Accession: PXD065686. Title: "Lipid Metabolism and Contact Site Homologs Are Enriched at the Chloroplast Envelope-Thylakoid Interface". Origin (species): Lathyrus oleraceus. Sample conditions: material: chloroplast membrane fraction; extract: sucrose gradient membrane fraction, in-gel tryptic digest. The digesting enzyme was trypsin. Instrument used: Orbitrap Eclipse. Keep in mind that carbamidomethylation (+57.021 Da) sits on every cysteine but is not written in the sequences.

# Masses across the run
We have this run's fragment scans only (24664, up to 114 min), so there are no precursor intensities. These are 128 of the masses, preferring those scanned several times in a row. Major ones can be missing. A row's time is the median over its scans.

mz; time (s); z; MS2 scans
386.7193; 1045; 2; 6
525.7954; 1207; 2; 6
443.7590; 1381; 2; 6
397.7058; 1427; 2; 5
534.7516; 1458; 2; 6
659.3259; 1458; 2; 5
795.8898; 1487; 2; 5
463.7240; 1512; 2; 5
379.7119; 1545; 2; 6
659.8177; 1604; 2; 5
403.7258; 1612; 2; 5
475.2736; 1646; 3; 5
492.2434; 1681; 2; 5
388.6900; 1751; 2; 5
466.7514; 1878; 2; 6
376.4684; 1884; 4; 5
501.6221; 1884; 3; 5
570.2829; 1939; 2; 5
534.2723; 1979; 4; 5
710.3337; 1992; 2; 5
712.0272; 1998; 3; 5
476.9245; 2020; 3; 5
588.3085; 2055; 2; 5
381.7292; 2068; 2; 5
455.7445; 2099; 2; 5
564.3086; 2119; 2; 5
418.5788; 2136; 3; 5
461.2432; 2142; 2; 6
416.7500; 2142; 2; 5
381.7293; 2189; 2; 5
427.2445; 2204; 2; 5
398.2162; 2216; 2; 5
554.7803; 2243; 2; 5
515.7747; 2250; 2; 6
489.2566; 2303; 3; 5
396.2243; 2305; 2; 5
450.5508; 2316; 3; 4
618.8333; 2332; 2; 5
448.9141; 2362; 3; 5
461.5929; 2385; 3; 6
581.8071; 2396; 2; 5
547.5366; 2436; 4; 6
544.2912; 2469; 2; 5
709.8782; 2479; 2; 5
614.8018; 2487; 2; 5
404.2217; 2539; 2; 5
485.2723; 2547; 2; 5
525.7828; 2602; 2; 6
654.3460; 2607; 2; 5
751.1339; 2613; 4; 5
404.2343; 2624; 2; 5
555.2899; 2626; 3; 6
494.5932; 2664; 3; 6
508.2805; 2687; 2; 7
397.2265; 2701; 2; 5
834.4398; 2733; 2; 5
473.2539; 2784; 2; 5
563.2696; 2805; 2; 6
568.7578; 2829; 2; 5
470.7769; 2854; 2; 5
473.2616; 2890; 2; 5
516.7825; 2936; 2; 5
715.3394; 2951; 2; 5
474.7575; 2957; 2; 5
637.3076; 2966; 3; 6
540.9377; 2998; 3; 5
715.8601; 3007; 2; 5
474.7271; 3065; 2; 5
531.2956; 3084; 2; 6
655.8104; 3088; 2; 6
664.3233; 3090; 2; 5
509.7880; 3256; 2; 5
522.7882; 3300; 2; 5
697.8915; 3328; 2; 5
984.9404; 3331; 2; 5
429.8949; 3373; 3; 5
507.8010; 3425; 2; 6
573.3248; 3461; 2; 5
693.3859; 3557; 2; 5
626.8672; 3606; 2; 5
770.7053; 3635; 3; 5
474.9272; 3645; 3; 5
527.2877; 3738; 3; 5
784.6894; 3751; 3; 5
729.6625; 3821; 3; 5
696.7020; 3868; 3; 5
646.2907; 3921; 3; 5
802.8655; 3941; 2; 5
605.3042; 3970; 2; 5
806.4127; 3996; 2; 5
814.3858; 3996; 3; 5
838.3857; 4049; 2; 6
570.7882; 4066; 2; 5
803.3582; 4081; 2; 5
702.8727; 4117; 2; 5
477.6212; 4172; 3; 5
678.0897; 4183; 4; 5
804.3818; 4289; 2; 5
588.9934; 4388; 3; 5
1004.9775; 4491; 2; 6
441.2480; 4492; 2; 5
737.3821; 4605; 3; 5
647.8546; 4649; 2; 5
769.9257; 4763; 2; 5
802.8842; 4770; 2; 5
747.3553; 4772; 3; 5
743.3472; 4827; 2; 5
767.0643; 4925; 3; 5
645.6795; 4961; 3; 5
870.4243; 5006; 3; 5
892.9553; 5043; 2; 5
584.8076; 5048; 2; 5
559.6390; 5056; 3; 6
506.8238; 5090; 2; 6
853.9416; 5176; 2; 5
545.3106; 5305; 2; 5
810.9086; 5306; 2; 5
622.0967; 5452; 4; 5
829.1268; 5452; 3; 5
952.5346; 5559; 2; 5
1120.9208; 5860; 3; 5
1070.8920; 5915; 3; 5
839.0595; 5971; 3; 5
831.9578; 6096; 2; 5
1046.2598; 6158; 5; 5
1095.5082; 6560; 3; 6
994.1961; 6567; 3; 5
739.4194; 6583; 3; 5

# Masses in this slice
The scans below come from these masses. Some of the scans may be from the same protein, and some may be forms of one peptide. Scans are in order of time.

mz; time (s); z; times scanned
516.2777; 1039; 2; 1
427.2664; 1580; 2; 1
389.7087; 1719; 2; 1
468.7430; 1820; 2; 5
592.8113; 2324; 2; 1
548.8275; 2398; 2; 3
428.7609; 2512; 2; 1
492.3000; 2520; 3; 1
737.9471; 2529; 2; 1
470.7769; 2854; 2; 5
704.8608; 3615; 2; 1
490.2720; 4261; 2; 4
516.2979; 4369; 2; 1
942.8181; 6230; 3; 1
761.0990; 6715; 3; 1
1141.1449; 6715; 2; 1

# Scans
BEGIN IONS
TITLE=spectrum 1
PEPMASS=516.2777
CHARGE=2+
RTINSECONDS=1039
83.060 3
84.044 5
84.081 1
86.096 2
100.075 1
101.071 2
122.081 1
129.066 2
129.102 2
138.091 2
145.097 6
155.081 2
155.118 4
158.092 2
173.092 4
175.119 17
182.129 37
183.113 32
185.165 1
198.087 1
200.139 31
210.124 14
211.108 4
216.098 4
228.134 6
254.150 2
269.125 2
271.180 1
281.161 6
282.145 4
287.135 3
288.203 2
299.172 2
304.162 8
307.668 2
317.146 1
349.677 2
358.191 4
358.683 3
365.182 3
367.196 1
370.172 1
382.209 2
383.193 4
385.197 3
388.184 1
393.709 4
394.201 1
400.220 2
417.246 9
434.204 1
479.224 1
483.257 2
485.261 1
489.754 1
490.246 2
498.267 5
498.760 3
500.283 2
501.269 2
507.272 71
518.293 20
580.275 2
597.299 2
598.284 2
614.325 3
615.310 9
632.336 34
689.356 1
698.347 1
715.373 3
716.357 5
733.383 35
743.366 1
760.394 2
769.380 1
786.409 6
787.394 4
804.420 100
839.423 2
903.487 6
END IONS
Putative IDs: {"QVATNTLER": "99%"}
Assignments: [(804.420, "y7"), (507.272, "p-H2O^2"), (733.383, "y6"), (632.336, "y5"), (200.139, "a2"), (518.293, "y4"), (175.119, "y1"), (210.124, "b2-H2O"), (615.310, "b6"), (417.246, "y3"), (304.162, "y2"), (903.487, "y8"), (228.134, "b2"), (786.409, "y7-H2O"), (145.097, "int AT-CO"), (281.161, "b3-H2O"), (84.044, "imm. E-H2O"), (716.357, "y6-NH3"), (282.145, "b3-NH3"), (173.092, "int AT"), (787.394, "y7-NH3"), (393.709, "y7-H2O^2"), (383.193, "b4-NH3"), (216.098, "int TN"), (358.191, "y6-H2O^2"), (211.108, "b2-NH3"), (614.325, "y5-H2O"), (358.683, "y6-NH3^2"), (287.135, "y2-NH3"), (715.373, "y6-H2O"), (101.071, "a1"), (86.096, "imm. L/I"), (839.423, "b8-H2O"), (500.283, "y4-H2O"), (598.284, "b6-NH3"), (299.172, "b3"), (597.299, "b6-H2O"), (155.081, "int AT-H2O"), (400.220, "b4"), (158.092, "y1-NH3"), (501.269, "y4-NH3"), (382.209, "b4-H2O"), (307.668, "y5-H2O^2"), (367.196, "y6^2"), (394.201, "y7-NH3^2"), (317.146, "int TNT"), (388.184, "int ATNT"), (198.087, "int TN-H2O")]

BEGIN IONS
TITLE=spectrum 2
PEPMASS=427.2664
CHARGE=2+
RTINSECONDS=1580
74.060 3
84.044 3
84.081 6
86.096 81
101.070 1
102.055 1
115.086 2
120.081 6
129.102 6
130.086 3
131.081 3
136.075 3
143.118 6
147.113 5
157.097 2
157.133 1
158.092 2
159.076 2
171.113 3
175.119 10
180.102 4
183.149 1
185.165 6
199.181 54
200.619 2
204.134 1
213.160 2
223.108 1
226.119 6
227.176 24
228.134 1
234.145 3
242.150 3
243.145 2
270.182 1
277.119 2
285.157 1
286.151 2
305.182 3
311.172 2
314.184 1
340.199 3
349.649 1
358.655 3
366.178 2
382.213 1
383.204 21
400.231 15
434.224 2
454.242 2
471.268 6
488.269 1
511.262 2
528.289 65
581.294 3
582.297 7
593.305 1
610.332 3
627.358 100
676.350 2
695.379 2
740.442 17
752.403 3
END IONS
Putative IDs: {"ILVGAPQR": "99%"}
Assignments: [(627.358, "y6"), (86.096, "imm. L/I"), (528.289, "y5"), (199.181, "a2"), (227.176, "b2"), (383.204, "y3-NH3"), (740.442, "y7"), (400.231, "y3"), (175.119, "y1"), (129.102, "int VG-CO"), (471.268, "y4"), (185.165, "int LV-CO"), (226.119, "int PQ"), (610.332, "y6-NH3"), (84.044, "imm. Q-NH3"), (157.097, "int VG"), (454.242, "y4-NH3"), (511.262, "y5-NH3"), (158.092, "y1-NH3"), (286.151, "y2-NH3"), (213.160, "int LV"), (228.134, "int VGA"), (270.182, "int LVG"), (314.184, "y6^2"), (101.070, "imm. Q")]

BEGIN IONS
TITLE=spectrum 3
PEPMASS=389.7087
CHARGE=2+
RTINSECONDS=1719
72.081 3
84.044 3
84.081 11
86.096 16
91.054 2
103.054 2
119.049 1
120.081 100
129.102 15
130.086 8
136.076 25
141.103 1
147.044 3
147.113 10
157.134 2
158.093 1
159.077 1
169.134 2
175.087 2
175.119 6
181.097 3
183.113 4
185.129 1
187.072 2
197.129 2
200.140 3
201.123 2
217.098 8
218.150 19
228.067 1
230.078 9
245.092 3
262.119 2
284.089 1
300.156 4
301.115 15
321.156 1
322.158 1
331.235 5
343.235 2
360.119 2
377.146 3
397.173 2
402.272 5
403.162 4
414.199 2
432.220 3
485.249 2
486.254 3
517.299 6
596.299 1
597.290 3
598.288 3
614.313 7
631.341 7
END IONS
Putative IDs: {"FNDAIAK": "95%"}
Assignments: [(120.081, "imm. F"), (218.150, "y2"), (86.096, "imm. L/I"), (129.102, "y1-H2O"), (301.115, "int NDA"), (84.081, "imm. K-NH3"), (147.113, "y1"), (230.078, "int ND"), (130.086, "y1-NH3"), (631.341, "y6"), (614.313, "y6-NH3"), (517.299, "y5"), (331.235, "y3"), (402.272, "y4"), (300.156, "int DAI"), (245.092, "b2-NH3"), (200.140, "y2-H2O"), (377.146, "b3"), (414.199, "int NDAI"), (262.119, "b2"), (201.123, "y2-NH3"), (187.072, "int DA"), (157.134, "int AI-CO"), (360.119, "b3-NH3"), (159.077, "int DA-CO"), (185.129, "int AI")]

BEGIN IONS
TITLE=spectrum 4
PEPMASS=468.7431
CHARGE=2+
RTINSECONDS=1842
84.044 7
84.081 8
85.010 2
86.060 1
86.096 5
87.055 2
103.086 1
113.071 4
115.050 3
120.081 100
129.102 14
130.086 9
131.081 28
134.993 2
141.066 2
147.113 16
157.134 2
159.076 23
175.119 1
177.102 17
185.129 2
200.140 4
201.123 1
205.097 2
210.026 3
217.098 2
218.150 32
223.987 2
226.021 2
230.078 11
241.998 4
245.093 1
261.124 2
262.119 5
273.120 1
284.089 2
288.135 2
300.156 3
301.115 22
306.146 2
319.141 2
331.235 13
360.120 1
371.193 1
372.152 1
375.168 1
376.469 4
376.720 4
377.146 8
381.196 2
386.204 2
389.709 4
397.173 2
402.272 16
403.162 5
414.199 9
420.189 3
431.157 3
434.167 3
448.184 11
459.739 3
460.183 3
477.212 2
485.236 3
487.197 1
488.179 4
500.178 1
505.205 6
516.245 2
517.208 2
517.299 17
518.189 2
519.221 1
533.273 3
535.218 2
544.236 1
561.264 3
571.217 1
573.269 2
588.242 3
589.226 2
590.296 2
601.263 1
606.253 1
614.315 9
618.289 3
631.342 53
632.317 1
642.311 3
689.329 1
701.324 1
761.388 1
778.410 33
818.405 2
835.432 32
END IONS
Compared with scan 3, the neutral mass is about 158.07 Da heavier. The peaks in common include that scan's y1, y2, y3, y4, y5 and y6. Moved by the same mass: that scan's b2 to 420.189 (b4 here), b3 to 535.218 (b5 here).
Putative IDs: {"TGFNDAIAK": "99%"}
Assignments: [(120.081, "imm. F"), (631.342, "y6"), (778.410, "y7"), (835.432, "y8"), (218.150, "y2"), (131.081, "a2"), (159.076, "b2"), (301.115, "int NDA"), (177.102, "int GF-CO"), (517.299, "y5"), (402.272, "y4"), (147.113, "y1"), (129.102, "y1-H2O"), (331.235, "y3"), (448.184, "int FNDA"), (230.078, "int ND"), (130.086, "y1-NH3"), (614.315, "y6-NH3"), (414.199, "int NDAI"), (84.081, "imm. K-NH3"), (377.146, "int FND"), (86.096, "imm. L/I"), (262.119, "int FN"), (403.162, "b4-NH3"), (200.140, "y2-H2O"), (389.709, "y7^2"), (434.167, "int GFND"), (300.156, "int DAI"), (420.189, "b4"), (459.739, "p-H2O^2"), (588.242, "b6-H2O"), (288.135, "b3-H2O"), (306.146, "b3"), (381.196, "y7-NH3^2"), (518.189, "b5-NH3"), (205.097, "int GF"), (87.055, "imm. N"), (157.134, "int AI-CO"), (517.208, "b5-H2O"), (319.141, "int GFN"), (589.226, "b6-NH3"), (141.066, "b2-H2O"), (818.405, "y8-NH3"), (535.218, "b5"), (185.129, "int AI"), (371.193, "int DAIA"), (606.253, "b6"), (761.388, "y7-NH3"), (201.123, "y2-NH3"), (701.324, "b7-H2O")]

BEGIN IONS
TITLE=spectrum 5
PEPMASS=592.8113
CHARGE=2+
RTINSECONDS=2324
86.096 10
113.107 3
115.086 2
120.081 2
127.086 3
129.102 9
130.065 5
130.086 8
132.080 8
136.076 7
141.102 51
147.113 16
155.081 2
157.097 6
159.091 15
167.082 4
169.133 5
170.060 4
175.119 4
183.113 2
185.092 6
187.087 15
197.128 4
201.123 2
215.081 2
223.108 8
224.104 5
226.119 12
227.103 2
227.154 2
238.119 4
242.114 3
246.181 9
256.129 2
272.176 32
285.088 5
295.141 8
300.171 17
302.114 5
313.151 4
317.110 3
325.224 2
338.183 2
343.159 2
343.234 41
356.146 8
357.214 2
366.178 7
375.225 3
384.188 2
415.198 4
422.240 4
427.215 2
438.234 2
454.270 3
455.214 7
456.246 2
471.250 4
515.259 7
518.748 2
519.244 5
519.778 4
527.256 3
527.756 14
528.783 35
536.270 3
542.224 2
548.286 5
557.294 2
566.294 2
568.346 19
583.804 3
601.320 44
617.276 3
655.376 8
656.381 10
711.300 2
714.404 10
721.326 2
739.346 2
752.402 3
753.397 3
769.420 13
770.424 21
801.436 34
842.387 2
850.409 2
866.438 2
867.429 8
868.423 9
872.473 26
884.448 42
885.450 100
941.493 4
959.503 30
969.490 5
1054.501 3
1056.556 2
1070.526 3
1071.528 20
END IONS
Putative IDs: {"AGPSASLPEEVK": "99%"}
Assignments: [(601.320, "y5"), (528.783, "y10^2"), (801.436, "y7"), (959.503, "y9"), (872.473, "y8"), (147.113, "y1"), (226.119, "b3"), (86.096, "imm. L/I"), (714.404, "y6"), (129.102, "y1-H2O"), (246.181, "y2"), (356.146, "int PEE"), (295.141, "b4-H2O"), (130.086, "y1-NH3"), (366.178, "b5-H2O"), (455.214, "int PEEV"), (224.104, "int GPS-H2O"), (548.286, "y11-H2O^2"), (313.151, "b4"), (238.119, "int PSA-H2O"), (519.778, "y10-H2O^2"), (941.493, "y9-H2O"), (471.250, "y9-H2O^2"), (583.804, "p-H2O^2"), (375.225, "y3"), (242.114, "int GPS"), (557.294, "y11^2"), (1056.556, "y10"), (384.188, "b5"), (456.246, "int PSASL"), (357.214, "y3-H2O"), (256.129, "int PSA"), (566.294, "b7-H2O"), (343.159, "int PSAS")]

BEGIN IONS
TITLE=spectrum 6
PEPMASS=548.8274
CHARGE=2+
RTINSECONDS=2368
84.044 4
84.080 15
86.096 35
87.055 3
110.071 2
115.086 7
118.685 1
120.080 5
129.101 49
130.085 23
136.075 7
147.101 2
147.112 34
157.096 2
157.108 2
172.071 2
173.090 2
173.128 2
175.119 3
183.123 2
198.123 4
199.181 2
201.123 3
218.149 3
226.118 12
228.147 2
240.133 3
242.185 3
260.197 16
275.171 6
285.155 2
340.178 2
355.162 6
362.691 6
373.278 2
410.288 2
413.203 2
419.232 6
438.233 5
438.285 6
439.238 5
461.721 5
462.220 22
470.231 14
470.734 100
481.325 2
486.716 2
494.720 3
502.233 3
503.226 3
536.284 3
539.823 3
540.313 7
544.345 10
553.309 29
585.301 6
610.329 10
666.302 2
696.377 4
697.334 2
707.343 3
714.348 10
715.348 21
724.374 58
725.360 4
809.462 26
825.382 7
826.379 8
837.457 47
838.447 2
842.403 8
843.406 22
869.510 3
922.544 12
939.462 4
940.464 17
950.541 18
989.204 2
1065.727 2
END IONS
Putative IDs: {"RAPIDGNLLK": "99%"}
Assignments: [(724.374, "b7"), (129.101, "y1-H2O"), (837.457, "b8"), (86.096, "imm. L/I"), (147.112, "y1"), (553.309, "b5"), (809.462, "a8"), (130.085, "y1-NH3"), (950.541, "b9"), (260.197, "y2"), (84.080, "imm. K-NH3"), (922.544, "a9"), (610.329, "b6"), (544.345, "y5"), (540.313, "p-NH3^2"), (362.691, "b7^2"), (419.232, "b8^2"), (438.285, "b4"), (696.377, "a7"), (87.055, "imm. N"), (242.185, "y2-H2O"), (539.823, "p-H2O^2"), (869.510, "y8"), (707.343, "b7-NH3"), (536.284, "b5-NH3"), (228.147, "b2"), (373.278, "y3"), (285.155, "int GNL"), (172.071, "int GN"), (410.288, "a4")]
Probably mixed in: GVPQEFYGAK [z=2] - b2 157.096, y2 218.149, y3 275.171, y4 438.233, y5 585.301, y6 714.348, y7 842.403, y8 939.462

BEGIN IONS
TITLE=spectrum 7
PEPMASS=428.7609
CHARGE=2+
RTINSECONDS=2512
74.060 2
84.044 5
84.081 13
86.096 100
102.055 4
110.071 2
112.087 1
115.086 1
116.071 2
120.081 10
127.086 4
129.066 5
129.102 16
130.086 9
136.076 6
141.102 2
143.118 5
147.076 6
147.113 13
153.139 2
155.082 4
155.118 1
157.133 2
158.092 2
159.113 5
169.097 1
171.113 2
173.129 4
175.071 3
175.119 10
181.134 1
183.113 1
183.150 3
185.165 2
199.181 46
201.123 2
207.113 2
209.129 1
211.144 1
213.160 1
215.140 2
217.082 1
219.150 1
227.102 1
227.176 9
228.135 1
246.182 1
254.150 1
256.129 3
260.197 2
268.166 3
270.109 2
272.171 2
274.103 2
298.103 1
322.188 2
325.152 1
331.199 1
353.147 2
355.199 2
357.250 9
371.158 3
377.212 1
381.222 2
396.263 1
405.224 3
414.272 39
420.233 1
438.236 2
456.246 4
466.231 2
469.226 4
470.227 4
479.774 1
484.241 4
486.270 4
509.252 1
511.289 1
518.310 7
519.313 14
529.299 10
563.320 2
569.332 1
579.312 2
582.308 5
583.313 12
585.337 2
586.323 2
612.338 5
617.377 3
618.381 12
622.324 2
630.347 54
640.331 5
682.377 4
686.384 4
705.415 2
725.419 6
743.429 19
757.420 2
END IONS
Putative IDs: {"LLTDGPLK": "99%"}
Assignments: [(86.096, "imm. L/I"), (630.347, "y6"), (199.181, "a2"), (414.272, "y4"), (743.429, "y7"), (129.102, "y1-H2O"), (84.081, "imm. K-NH3"), (147.113, "y1"), (529.299, "y5"), (130.086, "y1-NH3"), (357.250, "y3"), (227.176, "b2"), (725.419, "y7-H2O"), (612.338, "y6-H2O"), (127.086, "int GP-CO"), (155.082, "int GP"), (183.150, "int PL-CO"), (371.158, "int TDGP"), (268.166, "int GPL"), (579.312, "b6-H2O"), (270.109, "int DGP"), (260.197, "y2"), (274.103, "int TDG"), (74.060, "imm. T"), (215.140, "int LT"), (211.144, "int PL"), (396.263, "y4-H2O"), (511.289, "y5-H2O"), (217.082, "int TD")]

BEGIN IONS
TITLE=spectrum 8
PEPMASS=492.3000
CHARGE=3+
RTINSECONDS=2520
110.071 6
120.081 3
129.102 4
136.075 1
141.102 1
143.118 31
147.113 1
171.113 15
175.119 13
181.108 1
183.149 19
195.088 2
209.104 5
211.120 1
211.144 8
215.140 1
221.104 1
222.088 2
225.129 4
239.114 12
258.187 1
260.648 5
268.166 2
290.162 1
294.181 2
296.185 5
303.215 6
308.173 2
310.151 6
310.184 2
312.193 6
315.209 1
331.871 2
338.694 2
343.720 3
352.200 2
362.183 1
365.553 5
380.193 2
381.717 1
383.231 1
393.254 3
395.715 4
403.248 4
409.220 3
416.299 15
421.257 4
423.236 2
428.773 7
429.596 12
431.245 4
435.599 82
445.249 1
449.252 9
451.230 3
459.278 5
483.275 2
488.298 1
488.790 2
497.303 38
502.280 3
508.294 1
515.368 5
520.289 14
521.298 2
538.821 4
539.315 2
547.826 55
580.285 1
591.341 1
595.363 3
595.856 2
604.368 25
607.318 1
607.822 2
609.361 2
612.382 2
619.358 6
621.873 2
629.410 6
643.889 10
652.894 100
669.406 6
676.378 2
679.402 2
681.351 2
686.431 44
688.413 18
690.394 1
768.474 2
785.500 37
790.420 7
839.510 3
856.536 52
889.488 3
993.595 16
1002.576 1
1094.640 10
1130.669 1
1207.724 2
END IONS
Putative IDs: {"VAPLTHAVGNVLKR": "99%"}
Assignments: [(652.894, "y12^2"), (435.599, "y12^3"), (547.826, "y10^2"), (856.536, "y8"), (686.431, "y6"), (497.303, "y9^2"), (785.500, "y7"), (143.118, "a2"), (604.368, "y11^2"), (183.149, "int PL-CO"), (688.413, "y13^2"), (993.595, "y9"), (171.113, "b2"), (416.299, "y3"), (520.289, "int PLTHA"), (175.119, "y1"), (239.114, "int TH"), (1094.640, "y10"), (643.889, "y12-H2O^2"), (449.252, "int PLTH"), (211.144, "int PL"), (428.773, "y8^2"), (629.410, "y5"), (312.193, "int PLT"), (110.071, "imm. H"), (303.215, "y2"), (669.406, "y6-NH3"), (310.151, "int THA"), (619.358, "b6"), (209.104, "int HA"), (459.278, "y13^3"), (515.368, "y4"), (538.821, "y10-H2O^2"), (403.248, "y11^3"), (839.510, "y8-NH3"), (393.254, "y7^2"), (595.363, "y11-H2O^2"), (343.720, "y6^2"), (409.220, "int THAV"), (539.315, "y10-NH3^2"), (423.236, "int LTHA"), (521.298, "b11-H2O^2"), (768.474, "y7-NH3"), (1207.724, "y11"), (310.184, "b6^2"), (308.173, "int HAV"), (352.200, "int LTH"), (294.181, "int PLT-H2O"), (595.856, "y11-NH3^2"), (488.790, "y9-NH3^2"), (679.402, "y13-H2O^2"), (612.382, "y5-NH3"), (268.166, "b3"), (215.140, "int LT"), (211.120, "int TH-CO"), (221.104, "int TH-H2O"), (315.209, "y5^2"), (258.187, "y4^2"), (181.108, "int HA-CO"), (690.394, "b7"), (383.231, "int APLT")]

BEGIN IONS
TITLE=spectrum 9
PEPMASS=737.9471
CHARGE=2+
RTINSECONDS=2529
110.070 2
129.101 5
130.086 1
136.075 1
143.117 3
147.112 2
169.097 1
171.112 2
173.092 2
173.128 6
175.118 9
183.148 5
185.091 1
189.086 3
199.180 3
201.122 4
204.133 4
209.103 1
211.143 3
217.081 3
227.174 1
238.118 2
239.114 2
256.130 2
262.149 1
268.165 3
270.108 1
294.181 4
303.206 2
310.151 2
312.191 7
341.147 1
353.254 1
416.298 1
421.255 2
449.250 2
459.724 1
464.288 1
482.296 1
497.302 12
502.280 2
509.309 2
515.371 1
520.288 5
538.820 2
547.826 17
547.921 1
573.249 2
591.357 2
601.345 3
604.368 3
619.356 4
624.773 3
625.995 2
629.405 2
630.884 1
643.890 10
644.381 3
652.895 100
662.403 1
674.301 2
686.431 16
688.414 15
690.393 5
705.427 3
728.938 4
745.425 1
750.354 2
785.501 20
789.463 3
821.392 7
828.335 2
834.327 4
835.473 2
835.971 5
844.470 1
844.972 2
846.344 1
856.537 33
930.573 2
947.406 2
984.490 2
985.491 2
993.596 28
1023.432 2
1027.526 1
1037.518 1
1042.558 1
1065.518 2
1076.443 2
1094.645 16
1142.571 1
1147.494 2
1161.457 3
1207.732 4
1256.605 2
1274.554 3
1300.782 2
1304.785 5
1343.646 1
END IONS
Same neutral mass as scan 8, in a different charge state and at about the same time. The peaks in common include that scan's y9, y9^2, y10, y10^2, y11, y11^2, y12^2 and y13^2.
Putative IDs: {"VAPLTHAVGNVLKR": "99%"}
Assignments: [(652.895, "y12^2"), (856.537, "y8"), (993.596, "y9"), (785.501, "y7"), (547.826, "y10^2"), (686.431, "y6"), (1094.645, "y10"), (688.414, "y13^2"), (497.302, "y9^2"), (643.890, "y12-H2O^2"), (175.118, "y1"), (312.191, "int PLT"), (690.393, "b7"), (1304.785, "y12"), (520.288, "int PLTHA"), (183.148, "int PL-CO"), (619.356, "b6"), (1207.732, "y11"), (294.181, "int PLT-H2O"), (728.938, "p-H2O^2"), (268.165, "b3"), (604.368, "y11^2"), (644.381, "y12-NH3^2"), (143.117, "a2"), (601.345, "b6-H2O"), (211.143, "int PL"), (789.463, "b8"), (239.114, "int TH"), (171.112, "b2"), (449.250, "int PLTH"), (538.820, "y10-H2O^2"), (110.070, "imm. H"), (629.405, "y5"), (310.151, "int THA"), (1300.782, "b13"), (464.288, "b5-H2O"), (482.296, "b5"), (515.371, "y4"), (169.097, "int AP"), (209.103, "int HA"), (416.298, "y3"), (662.403, "a7")]

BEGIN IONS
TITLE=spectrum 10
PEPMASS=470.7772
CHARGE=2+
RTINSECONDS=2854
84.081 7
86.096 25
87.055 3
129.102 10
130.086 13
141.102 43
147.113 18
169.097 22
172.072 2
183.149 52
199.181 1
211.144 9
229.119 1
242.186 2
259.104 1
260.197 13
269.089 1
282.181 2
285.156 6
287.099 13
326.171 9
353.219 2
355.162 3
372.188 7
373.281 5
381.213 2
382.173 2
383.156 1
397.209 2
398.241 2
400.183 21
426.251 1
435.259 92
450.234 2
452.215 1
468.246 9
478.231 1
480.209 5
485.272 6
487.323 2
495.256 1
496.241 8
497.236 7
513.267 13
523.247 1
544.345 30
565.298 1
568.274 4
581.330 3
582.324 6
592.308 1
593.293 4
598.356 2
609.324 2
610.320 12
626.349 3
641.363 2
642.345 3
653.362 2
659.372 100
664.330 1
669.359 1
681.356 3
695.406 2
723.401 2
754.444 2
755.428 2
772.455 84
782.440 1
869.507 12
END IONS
Relative to scan 6, this peptide measures about 156.10 Da lighter. Recurring here: that scan's y1, y2, y3, y5 and y8. Shifted by that mass: scan 6's b4 to 282.181 (b3 here), b5 to 397.209 (b4 here), b7 to 568.274 (b6 here), b8 to 681.356 (b7 here).
Putative IDs: {"APIDGNLLK": "99%"}
Assignments: [(659.372, "y6"), (435.259, "y8^2"), (772.455, "y7"), (183.149, "int PI-CO"), (141.102, "a2"), (544.345, "y5"), (86.096, "imm. L/I"), (169.097, "b2"), (400.183, "int IDGN"), (147.113, "y1"), (287.099, "int DGN"), (260.197, "y2"), (130.086, "y1-NH3"), (869.507, "y8"), (610.320, "int PIDGNL"), (129.102, "y1-H2O"), (211.144, "int PI"), (326.171, "int PID"), (84.081, "imm. K-NH3"), (497.236, "int PIDGN"), (285.156, "int GNL"), (373.281, "y3"), (568.274, "b6"), (681.356, "b7"), (642.345, "y6-NH3"), (87.055, "imm. N"), (641.363, "y6-H2O"), (397.209, "b4"), (653.362, "a7"), (282.181, "b3"), (754.444, "y7-H2O"), (242.186, "y2-H2O"), (398.241, "int GNLL"), (755.428, "y7-NH3"), (172.072, "int GN"), (487.323, "y4"), (664.330, "b7-NH3"), (426.251, "y8-H2O^2"), (229.119, "int ID")]

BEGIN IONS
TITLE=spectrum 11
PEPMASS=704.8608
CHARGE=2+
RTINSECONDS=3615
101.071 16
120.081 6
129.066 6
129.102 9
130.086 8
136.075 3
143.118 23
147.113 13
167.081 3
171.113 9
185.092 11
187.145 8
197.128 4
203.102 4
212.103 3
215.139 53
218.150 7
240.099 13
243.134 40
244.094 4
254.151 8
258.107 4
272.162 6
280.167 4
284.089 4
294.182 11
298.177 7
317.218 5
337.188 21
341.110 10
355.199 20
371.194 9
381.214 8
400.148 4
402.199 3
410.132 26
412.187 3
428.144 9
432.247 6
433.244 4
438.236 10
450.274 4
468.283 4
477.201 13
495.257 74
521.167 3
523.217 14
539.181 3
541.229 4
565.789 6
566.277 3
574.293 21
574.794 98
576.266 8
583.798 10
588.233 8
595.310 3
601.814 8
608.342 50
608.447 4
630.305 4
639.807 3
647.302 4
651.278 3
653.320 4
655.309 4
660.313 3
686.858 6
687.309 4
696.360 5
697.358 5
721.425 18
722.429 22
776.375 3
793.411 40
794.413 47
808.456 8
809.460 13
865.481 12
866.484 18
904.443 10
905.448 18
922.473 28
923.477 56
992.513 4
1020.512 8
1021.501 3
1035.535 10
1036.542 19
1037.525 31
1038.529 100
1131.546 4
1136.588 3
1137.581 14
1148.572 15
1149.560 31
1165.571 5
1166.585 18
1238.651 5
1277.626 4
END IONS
Putative IDs: no peptide assigned
A peptide near this m/z would explain some peaks: GLTTIEPTYDVAK [z=2] - y1 147.113, b2 171.113, y2 218.150, b3 272.162, y3 317.218, y4 432.247, y5 595.310, y6 696.360, y7 793.411, y9 1035.535, y10 1136.588

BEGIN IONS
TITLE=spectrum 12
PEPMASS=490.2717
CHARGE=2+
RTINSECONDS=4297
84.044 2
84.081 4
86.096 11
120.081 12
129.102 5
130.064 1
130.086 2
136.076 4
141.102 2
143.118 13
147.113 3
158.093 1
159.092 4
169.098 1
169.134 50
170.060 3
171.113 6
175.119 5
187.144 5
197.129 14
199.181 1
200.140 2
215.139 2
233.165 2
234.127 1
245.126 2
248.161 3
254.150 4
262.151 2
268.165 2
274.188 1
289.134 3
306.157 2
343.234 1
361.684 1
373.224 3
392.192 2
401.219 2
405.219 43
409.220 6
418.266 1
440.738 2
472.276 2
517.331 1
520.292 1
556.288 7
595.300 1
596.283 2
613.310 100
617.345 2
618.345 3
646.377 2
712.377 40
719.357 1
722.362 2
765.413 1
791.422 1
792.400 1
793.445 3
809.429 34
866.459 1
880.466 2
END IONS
Putative IDs: {"VAPVGFFSR": "99%"}
Assignments: [(613.310, "y5"), (169.134, "int PV-CO"), (405.219, "y7^2"), (712.377, "y6"), (809.429, "y7"), (197.129, "int PV"), (143.118, "a2"), (120.081, "imm. F"), (556.288, "y4"), (171.113, "b2"), (409.220, "y3"), (175.119, "y1"), (254.150, "int PVG"), (880.466, "y8"), (392.192, "y3-NH3"), (245.126, "y2-NH3"), (596.283, "y5-NH3"), (440.738, "y8^2"), (141.102, "int AP-CO"), (262.151, "y2"), (268.165, "b3"), (401.219, "int PVGF"), (169.098, "int AP"), (595.300, "y5-H2O"), (158.093, "y1-NH3"), (792.400, "y7-NH3"), (791.422, "y7-H2O")]

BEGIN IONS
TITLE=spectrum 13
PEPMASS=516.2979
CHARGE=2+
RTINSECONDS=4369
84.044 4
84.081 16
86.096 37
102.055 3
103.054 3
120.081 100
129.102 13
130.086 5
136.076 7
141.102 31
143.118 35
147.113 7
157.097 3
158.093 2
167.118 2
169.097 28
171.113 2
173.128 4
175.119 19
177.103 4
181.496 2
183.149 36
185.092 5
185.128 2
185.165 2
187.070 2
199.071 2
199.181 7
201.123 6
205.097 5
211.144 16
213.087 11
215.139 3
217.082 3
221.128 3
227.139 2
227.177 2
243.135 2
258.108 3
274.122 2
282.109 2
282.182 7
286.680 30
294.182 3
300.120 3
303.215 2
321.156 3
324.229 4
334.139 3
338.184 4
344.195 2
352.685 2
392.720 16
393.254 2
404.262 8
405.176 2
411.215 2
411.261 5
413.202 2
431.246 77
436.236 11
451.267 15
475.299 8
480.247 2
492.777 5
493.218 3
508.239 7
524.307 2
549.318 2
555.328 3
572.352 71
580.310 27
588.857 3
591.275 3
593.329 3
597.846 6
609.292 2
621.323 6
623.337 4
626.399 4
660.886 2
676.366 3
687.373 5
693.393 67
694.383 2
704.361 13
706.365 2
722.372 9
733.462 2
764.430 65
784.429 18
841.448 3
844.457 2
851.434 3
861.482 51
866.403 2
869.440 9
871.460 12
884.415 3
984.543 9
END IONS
Putative IDs: {"GIPALELYR": "99%"}
Assignments: [(431.246, "y7^2"), (693.393, "y5"), (764.430, "y6"), (861.482, "y7"), (86.096, "imm. L/I"), (143.118, "a2"), (580.310, "y4"), (175.119, "y1"), (451.267, "y3"), (136.076, "imm. Y"), (282.182, "int IPA"), (687.373, "int PALELY"), (84.044, "imm. E-H2O"), (338.184, "y2"), (676.366, "y5-NH3"), (321.156, "y2-NH3"), (102.055, "imm. E"), (171.113, "b2"), (158.093, "y1-NH3"), (844.457, "y7-NH3"), (524.307, "int PALEL")]
Probably mixed in: KYSEITFPILSPDPATKR [z=4] - y2 303.215, y3 404.262, y4 475.299, b4 508.239, y5 572.352, b5 621.323, b6 722.372, y7 784.429, b7 869.440, y8 871.460, y9 984.543

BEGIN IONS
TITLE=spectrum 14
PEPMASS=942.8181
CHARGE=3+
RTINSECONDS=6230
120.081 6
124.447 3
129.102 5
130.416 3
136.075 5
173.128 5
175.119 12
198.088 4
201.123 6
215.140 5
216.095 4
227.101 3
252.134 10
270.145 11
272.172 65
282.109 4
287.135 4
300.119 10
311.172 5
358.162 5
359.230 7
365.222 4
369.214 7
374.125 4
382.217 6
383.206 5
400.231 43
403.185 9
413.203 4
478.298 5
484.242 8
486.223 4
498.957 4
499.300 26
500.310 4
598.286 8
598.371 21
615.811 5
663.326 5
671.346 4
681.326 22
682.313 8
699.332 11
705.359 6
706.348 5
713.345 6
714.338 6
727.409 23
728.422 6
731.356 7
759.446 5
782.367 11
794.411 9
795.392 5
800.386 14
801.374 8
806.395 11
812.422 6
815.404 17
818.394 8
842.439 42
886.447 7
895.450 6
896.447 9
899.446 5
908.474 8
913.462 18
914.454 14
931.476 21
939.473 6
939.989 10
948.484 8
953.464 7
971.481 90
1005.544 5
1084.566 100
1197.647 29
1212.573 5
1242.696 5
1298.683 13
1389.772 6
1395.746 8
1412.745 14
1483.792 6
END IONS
Putative IDs: {"ISSVETNSLPDSLANTLIEDEVVQPR": "99%"}
Assignments: [(1084.566, "y9"), (971.481, "y8"), (272.172, "y2"), (400.231, "y3"), (842.439, "y7"), (1197.647, "y10"), (499.300, "y4"), (727.409, "y6"), (931.476, "b9"), (598.371, "y5"), (913.462, "b9-H2O"), (800.386, "b8-H2O"), (914.454, "b9-NH3"), (1412.745, "y12"), (1298.683, "y11"), (175.119, "y1"), (270.145, "b3-H2O"), (300.119, "int PDS"), (939.989, "y17-NH3^2"), (403.185, "int SSVE"), (948.484, "y17^2"), (801.374, "b8-NH3"), (818.394, "b8"), (598.286, "int PDSLAN"), (484.242, "int PDSLA"), (731.356, "b7"), (369.214, "b4-H2O"), (953.464, "y8-H2O"), (939.473, "y17-H2O^2"), (201.123, "b2"), (1483.792, "y13"), (713.345, "b7-H2O"), (714.338, "b7-NH3"), (358.162, "int IED"), (215.140, "int TL"), (173.128, "a2"), (1212.573, "b12-H2O"), (383.206, "y3-NH3"), (282.109, "int PDS-H2O"), (413.203, "y7-NH3^2"), (287.135, "int ANT")]

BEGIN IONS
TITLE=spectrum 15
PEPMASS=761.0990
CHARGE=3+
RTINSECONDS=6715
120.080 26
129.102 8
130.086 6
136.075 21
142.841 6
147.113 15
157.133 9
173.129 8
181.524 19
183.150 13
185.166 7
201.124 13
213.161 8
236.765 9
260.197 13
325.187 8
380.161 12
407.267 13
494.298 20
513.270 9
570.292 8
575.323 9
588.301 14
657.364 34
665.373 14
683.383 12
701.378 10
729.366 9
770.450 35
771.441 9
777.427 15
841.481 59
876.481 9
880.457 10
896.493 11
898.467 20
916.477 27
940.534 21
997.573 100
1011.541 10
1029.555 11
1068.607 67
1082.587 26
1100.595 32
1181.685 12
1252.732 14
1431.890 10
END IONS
Putative IDs: {"ISTQTGIGTGIAIAGVALYSFIK": "99%"}
Assignments: [(997.573, "y9"), (1068.607, "y10"), (841.481, "y7"), (770.450, "y6"), (657.364, "y5"), (1100.595, "b12"), (916.477, "b10"), (1082.587, "b12-H2O"), (120.080, "imm. F"), (136.075, "imm. Y"), (940.534, "y8"), (898.467, "b10-H2O"), (494.298, "y4"), (147.113, "y1"), (1252.732, "y12"), (588.301, "b6"), (201.124, "b2"), (260.197, "y2"), (407.267, "y3"), (1181.685, "y11"), (683.383, "b7-H2O"), (1029.555, "b11"), (1011.541, "b11-H2O"), (701.378, "b7"), (513.270, "b5-H2O"), (570.292, "b6-H2O"), (129.102, "y1-H2O"), (173.129, "a2"), (130.086, "y1-NH3")]

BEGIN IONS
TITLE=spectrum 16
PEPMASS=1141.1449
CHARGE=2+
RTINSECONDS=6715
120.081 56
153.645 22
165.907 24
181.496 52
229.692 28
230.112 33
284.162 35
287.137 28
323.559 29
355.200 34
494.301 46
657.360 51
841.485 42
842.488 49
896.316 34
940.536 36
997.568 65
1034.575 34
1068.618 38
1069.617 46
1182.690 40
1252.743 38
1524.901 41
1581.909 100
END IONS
The same neutral mass as scan 15, in a different charge state and at about the same time. The peaks in common include scan 15's y4, y5, y7, y8, y9, y10 and y12.
Putative IDs: {"ISTQTGIGTGIAIAGVALYSFIK": "90%"}
Assignments: [(997.568, "y9"), (120.081, "imm. F"), (657.360, "y5"), (1069.617, "y10 13C"), (494.301, "y4"), (841.485, "y7"), (1068.618, "y10"), (1252.743, "y12"), (940.536, "y8"), (284.162, "b3-H2O"), (287.137, "int QTG")]

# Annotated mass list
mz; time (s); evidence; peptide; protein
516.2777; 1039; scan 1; QVATNTLER; Triose phosphate/phosphate translocator, chloroplastic (P21727)
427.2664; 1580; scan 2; ILVGAPQR; Fungal lipase-like domain-containing protein (A0A9D4XMC4)
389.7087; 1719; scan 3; FNDAIAK; Triose phosphate/phosphate translocator, chloroplastic (P21727)
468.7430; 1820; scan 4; TGFNDAIAK; Triose phosphate/phosphate translocator, chloroplastic (P21727)
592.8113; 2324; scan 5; AGPSASLPEEVK; Uncharacterized protein (A0A9D4WG32)
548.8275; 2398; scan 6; RAPIDGNLLK; Triose phosphate/phosphate translocator, chloroplastic (P21727)
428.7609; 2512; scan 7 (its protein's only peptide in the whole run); LLTDGPLK; Maf-like protein DDB_G0281937 (A0A9D4XDR6) (rests on one peptide)
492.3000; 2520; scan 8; VAPLTHAVGNVLKR; Triose phosphate/phosphate translocator, chloroplastic (P21727)
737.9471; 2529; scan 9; VAPLTHAVGNVLKR; Triose phosphate/phosphate translocator, chloroplastic (P21727)
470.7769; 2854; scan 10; APIDGNLLK; Triose phosphate/phosphate translocator, chloroplastic (P21727)
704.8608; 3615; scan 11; unassigned; -
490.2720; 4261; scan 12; VAPVGFFSR; Triose phosphate/phosphate translocator, chloroplastic (P21727)
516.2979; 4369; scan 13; GIPALELYR; Fungal lipase-like domain-containing protein (A0A9D4XMC4)
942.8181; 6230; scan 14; ISSVETNSLPDSLANTLIEDEVVQPR; Fungal lipase-like domain-containing protein (A0A9D4XMC4)
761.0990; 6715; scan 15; ISTQTGIGTGIAIAGVALYSFIK; Triose phosphate/phosphate translocator, chloroplastic (P21727)
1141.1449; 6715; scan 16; ISTQTGIGTGIAIAGVALYSFIK; Triose phosphate/phosphate translocator, chloroplastic (P21727)

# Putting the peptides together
- Scans 1, 3, 4, 6, 8, 9, 10, 12, 15 and 16: 8 peptides of Triose phosphate/phosphate translocator, chloroplastic (P21727). These scans cover residues 86-94, 154-163, 300-308, 330-352 and 367-389 of its 402 residues.
- Scans 2, 13 and 14: 3 peptides of Fungal lipase-like domain-containing protein (KIW84_046151, A0A9D4XMC4). These scans cover residues 223-231, 398-423 and 654-661 of its 1024 residues.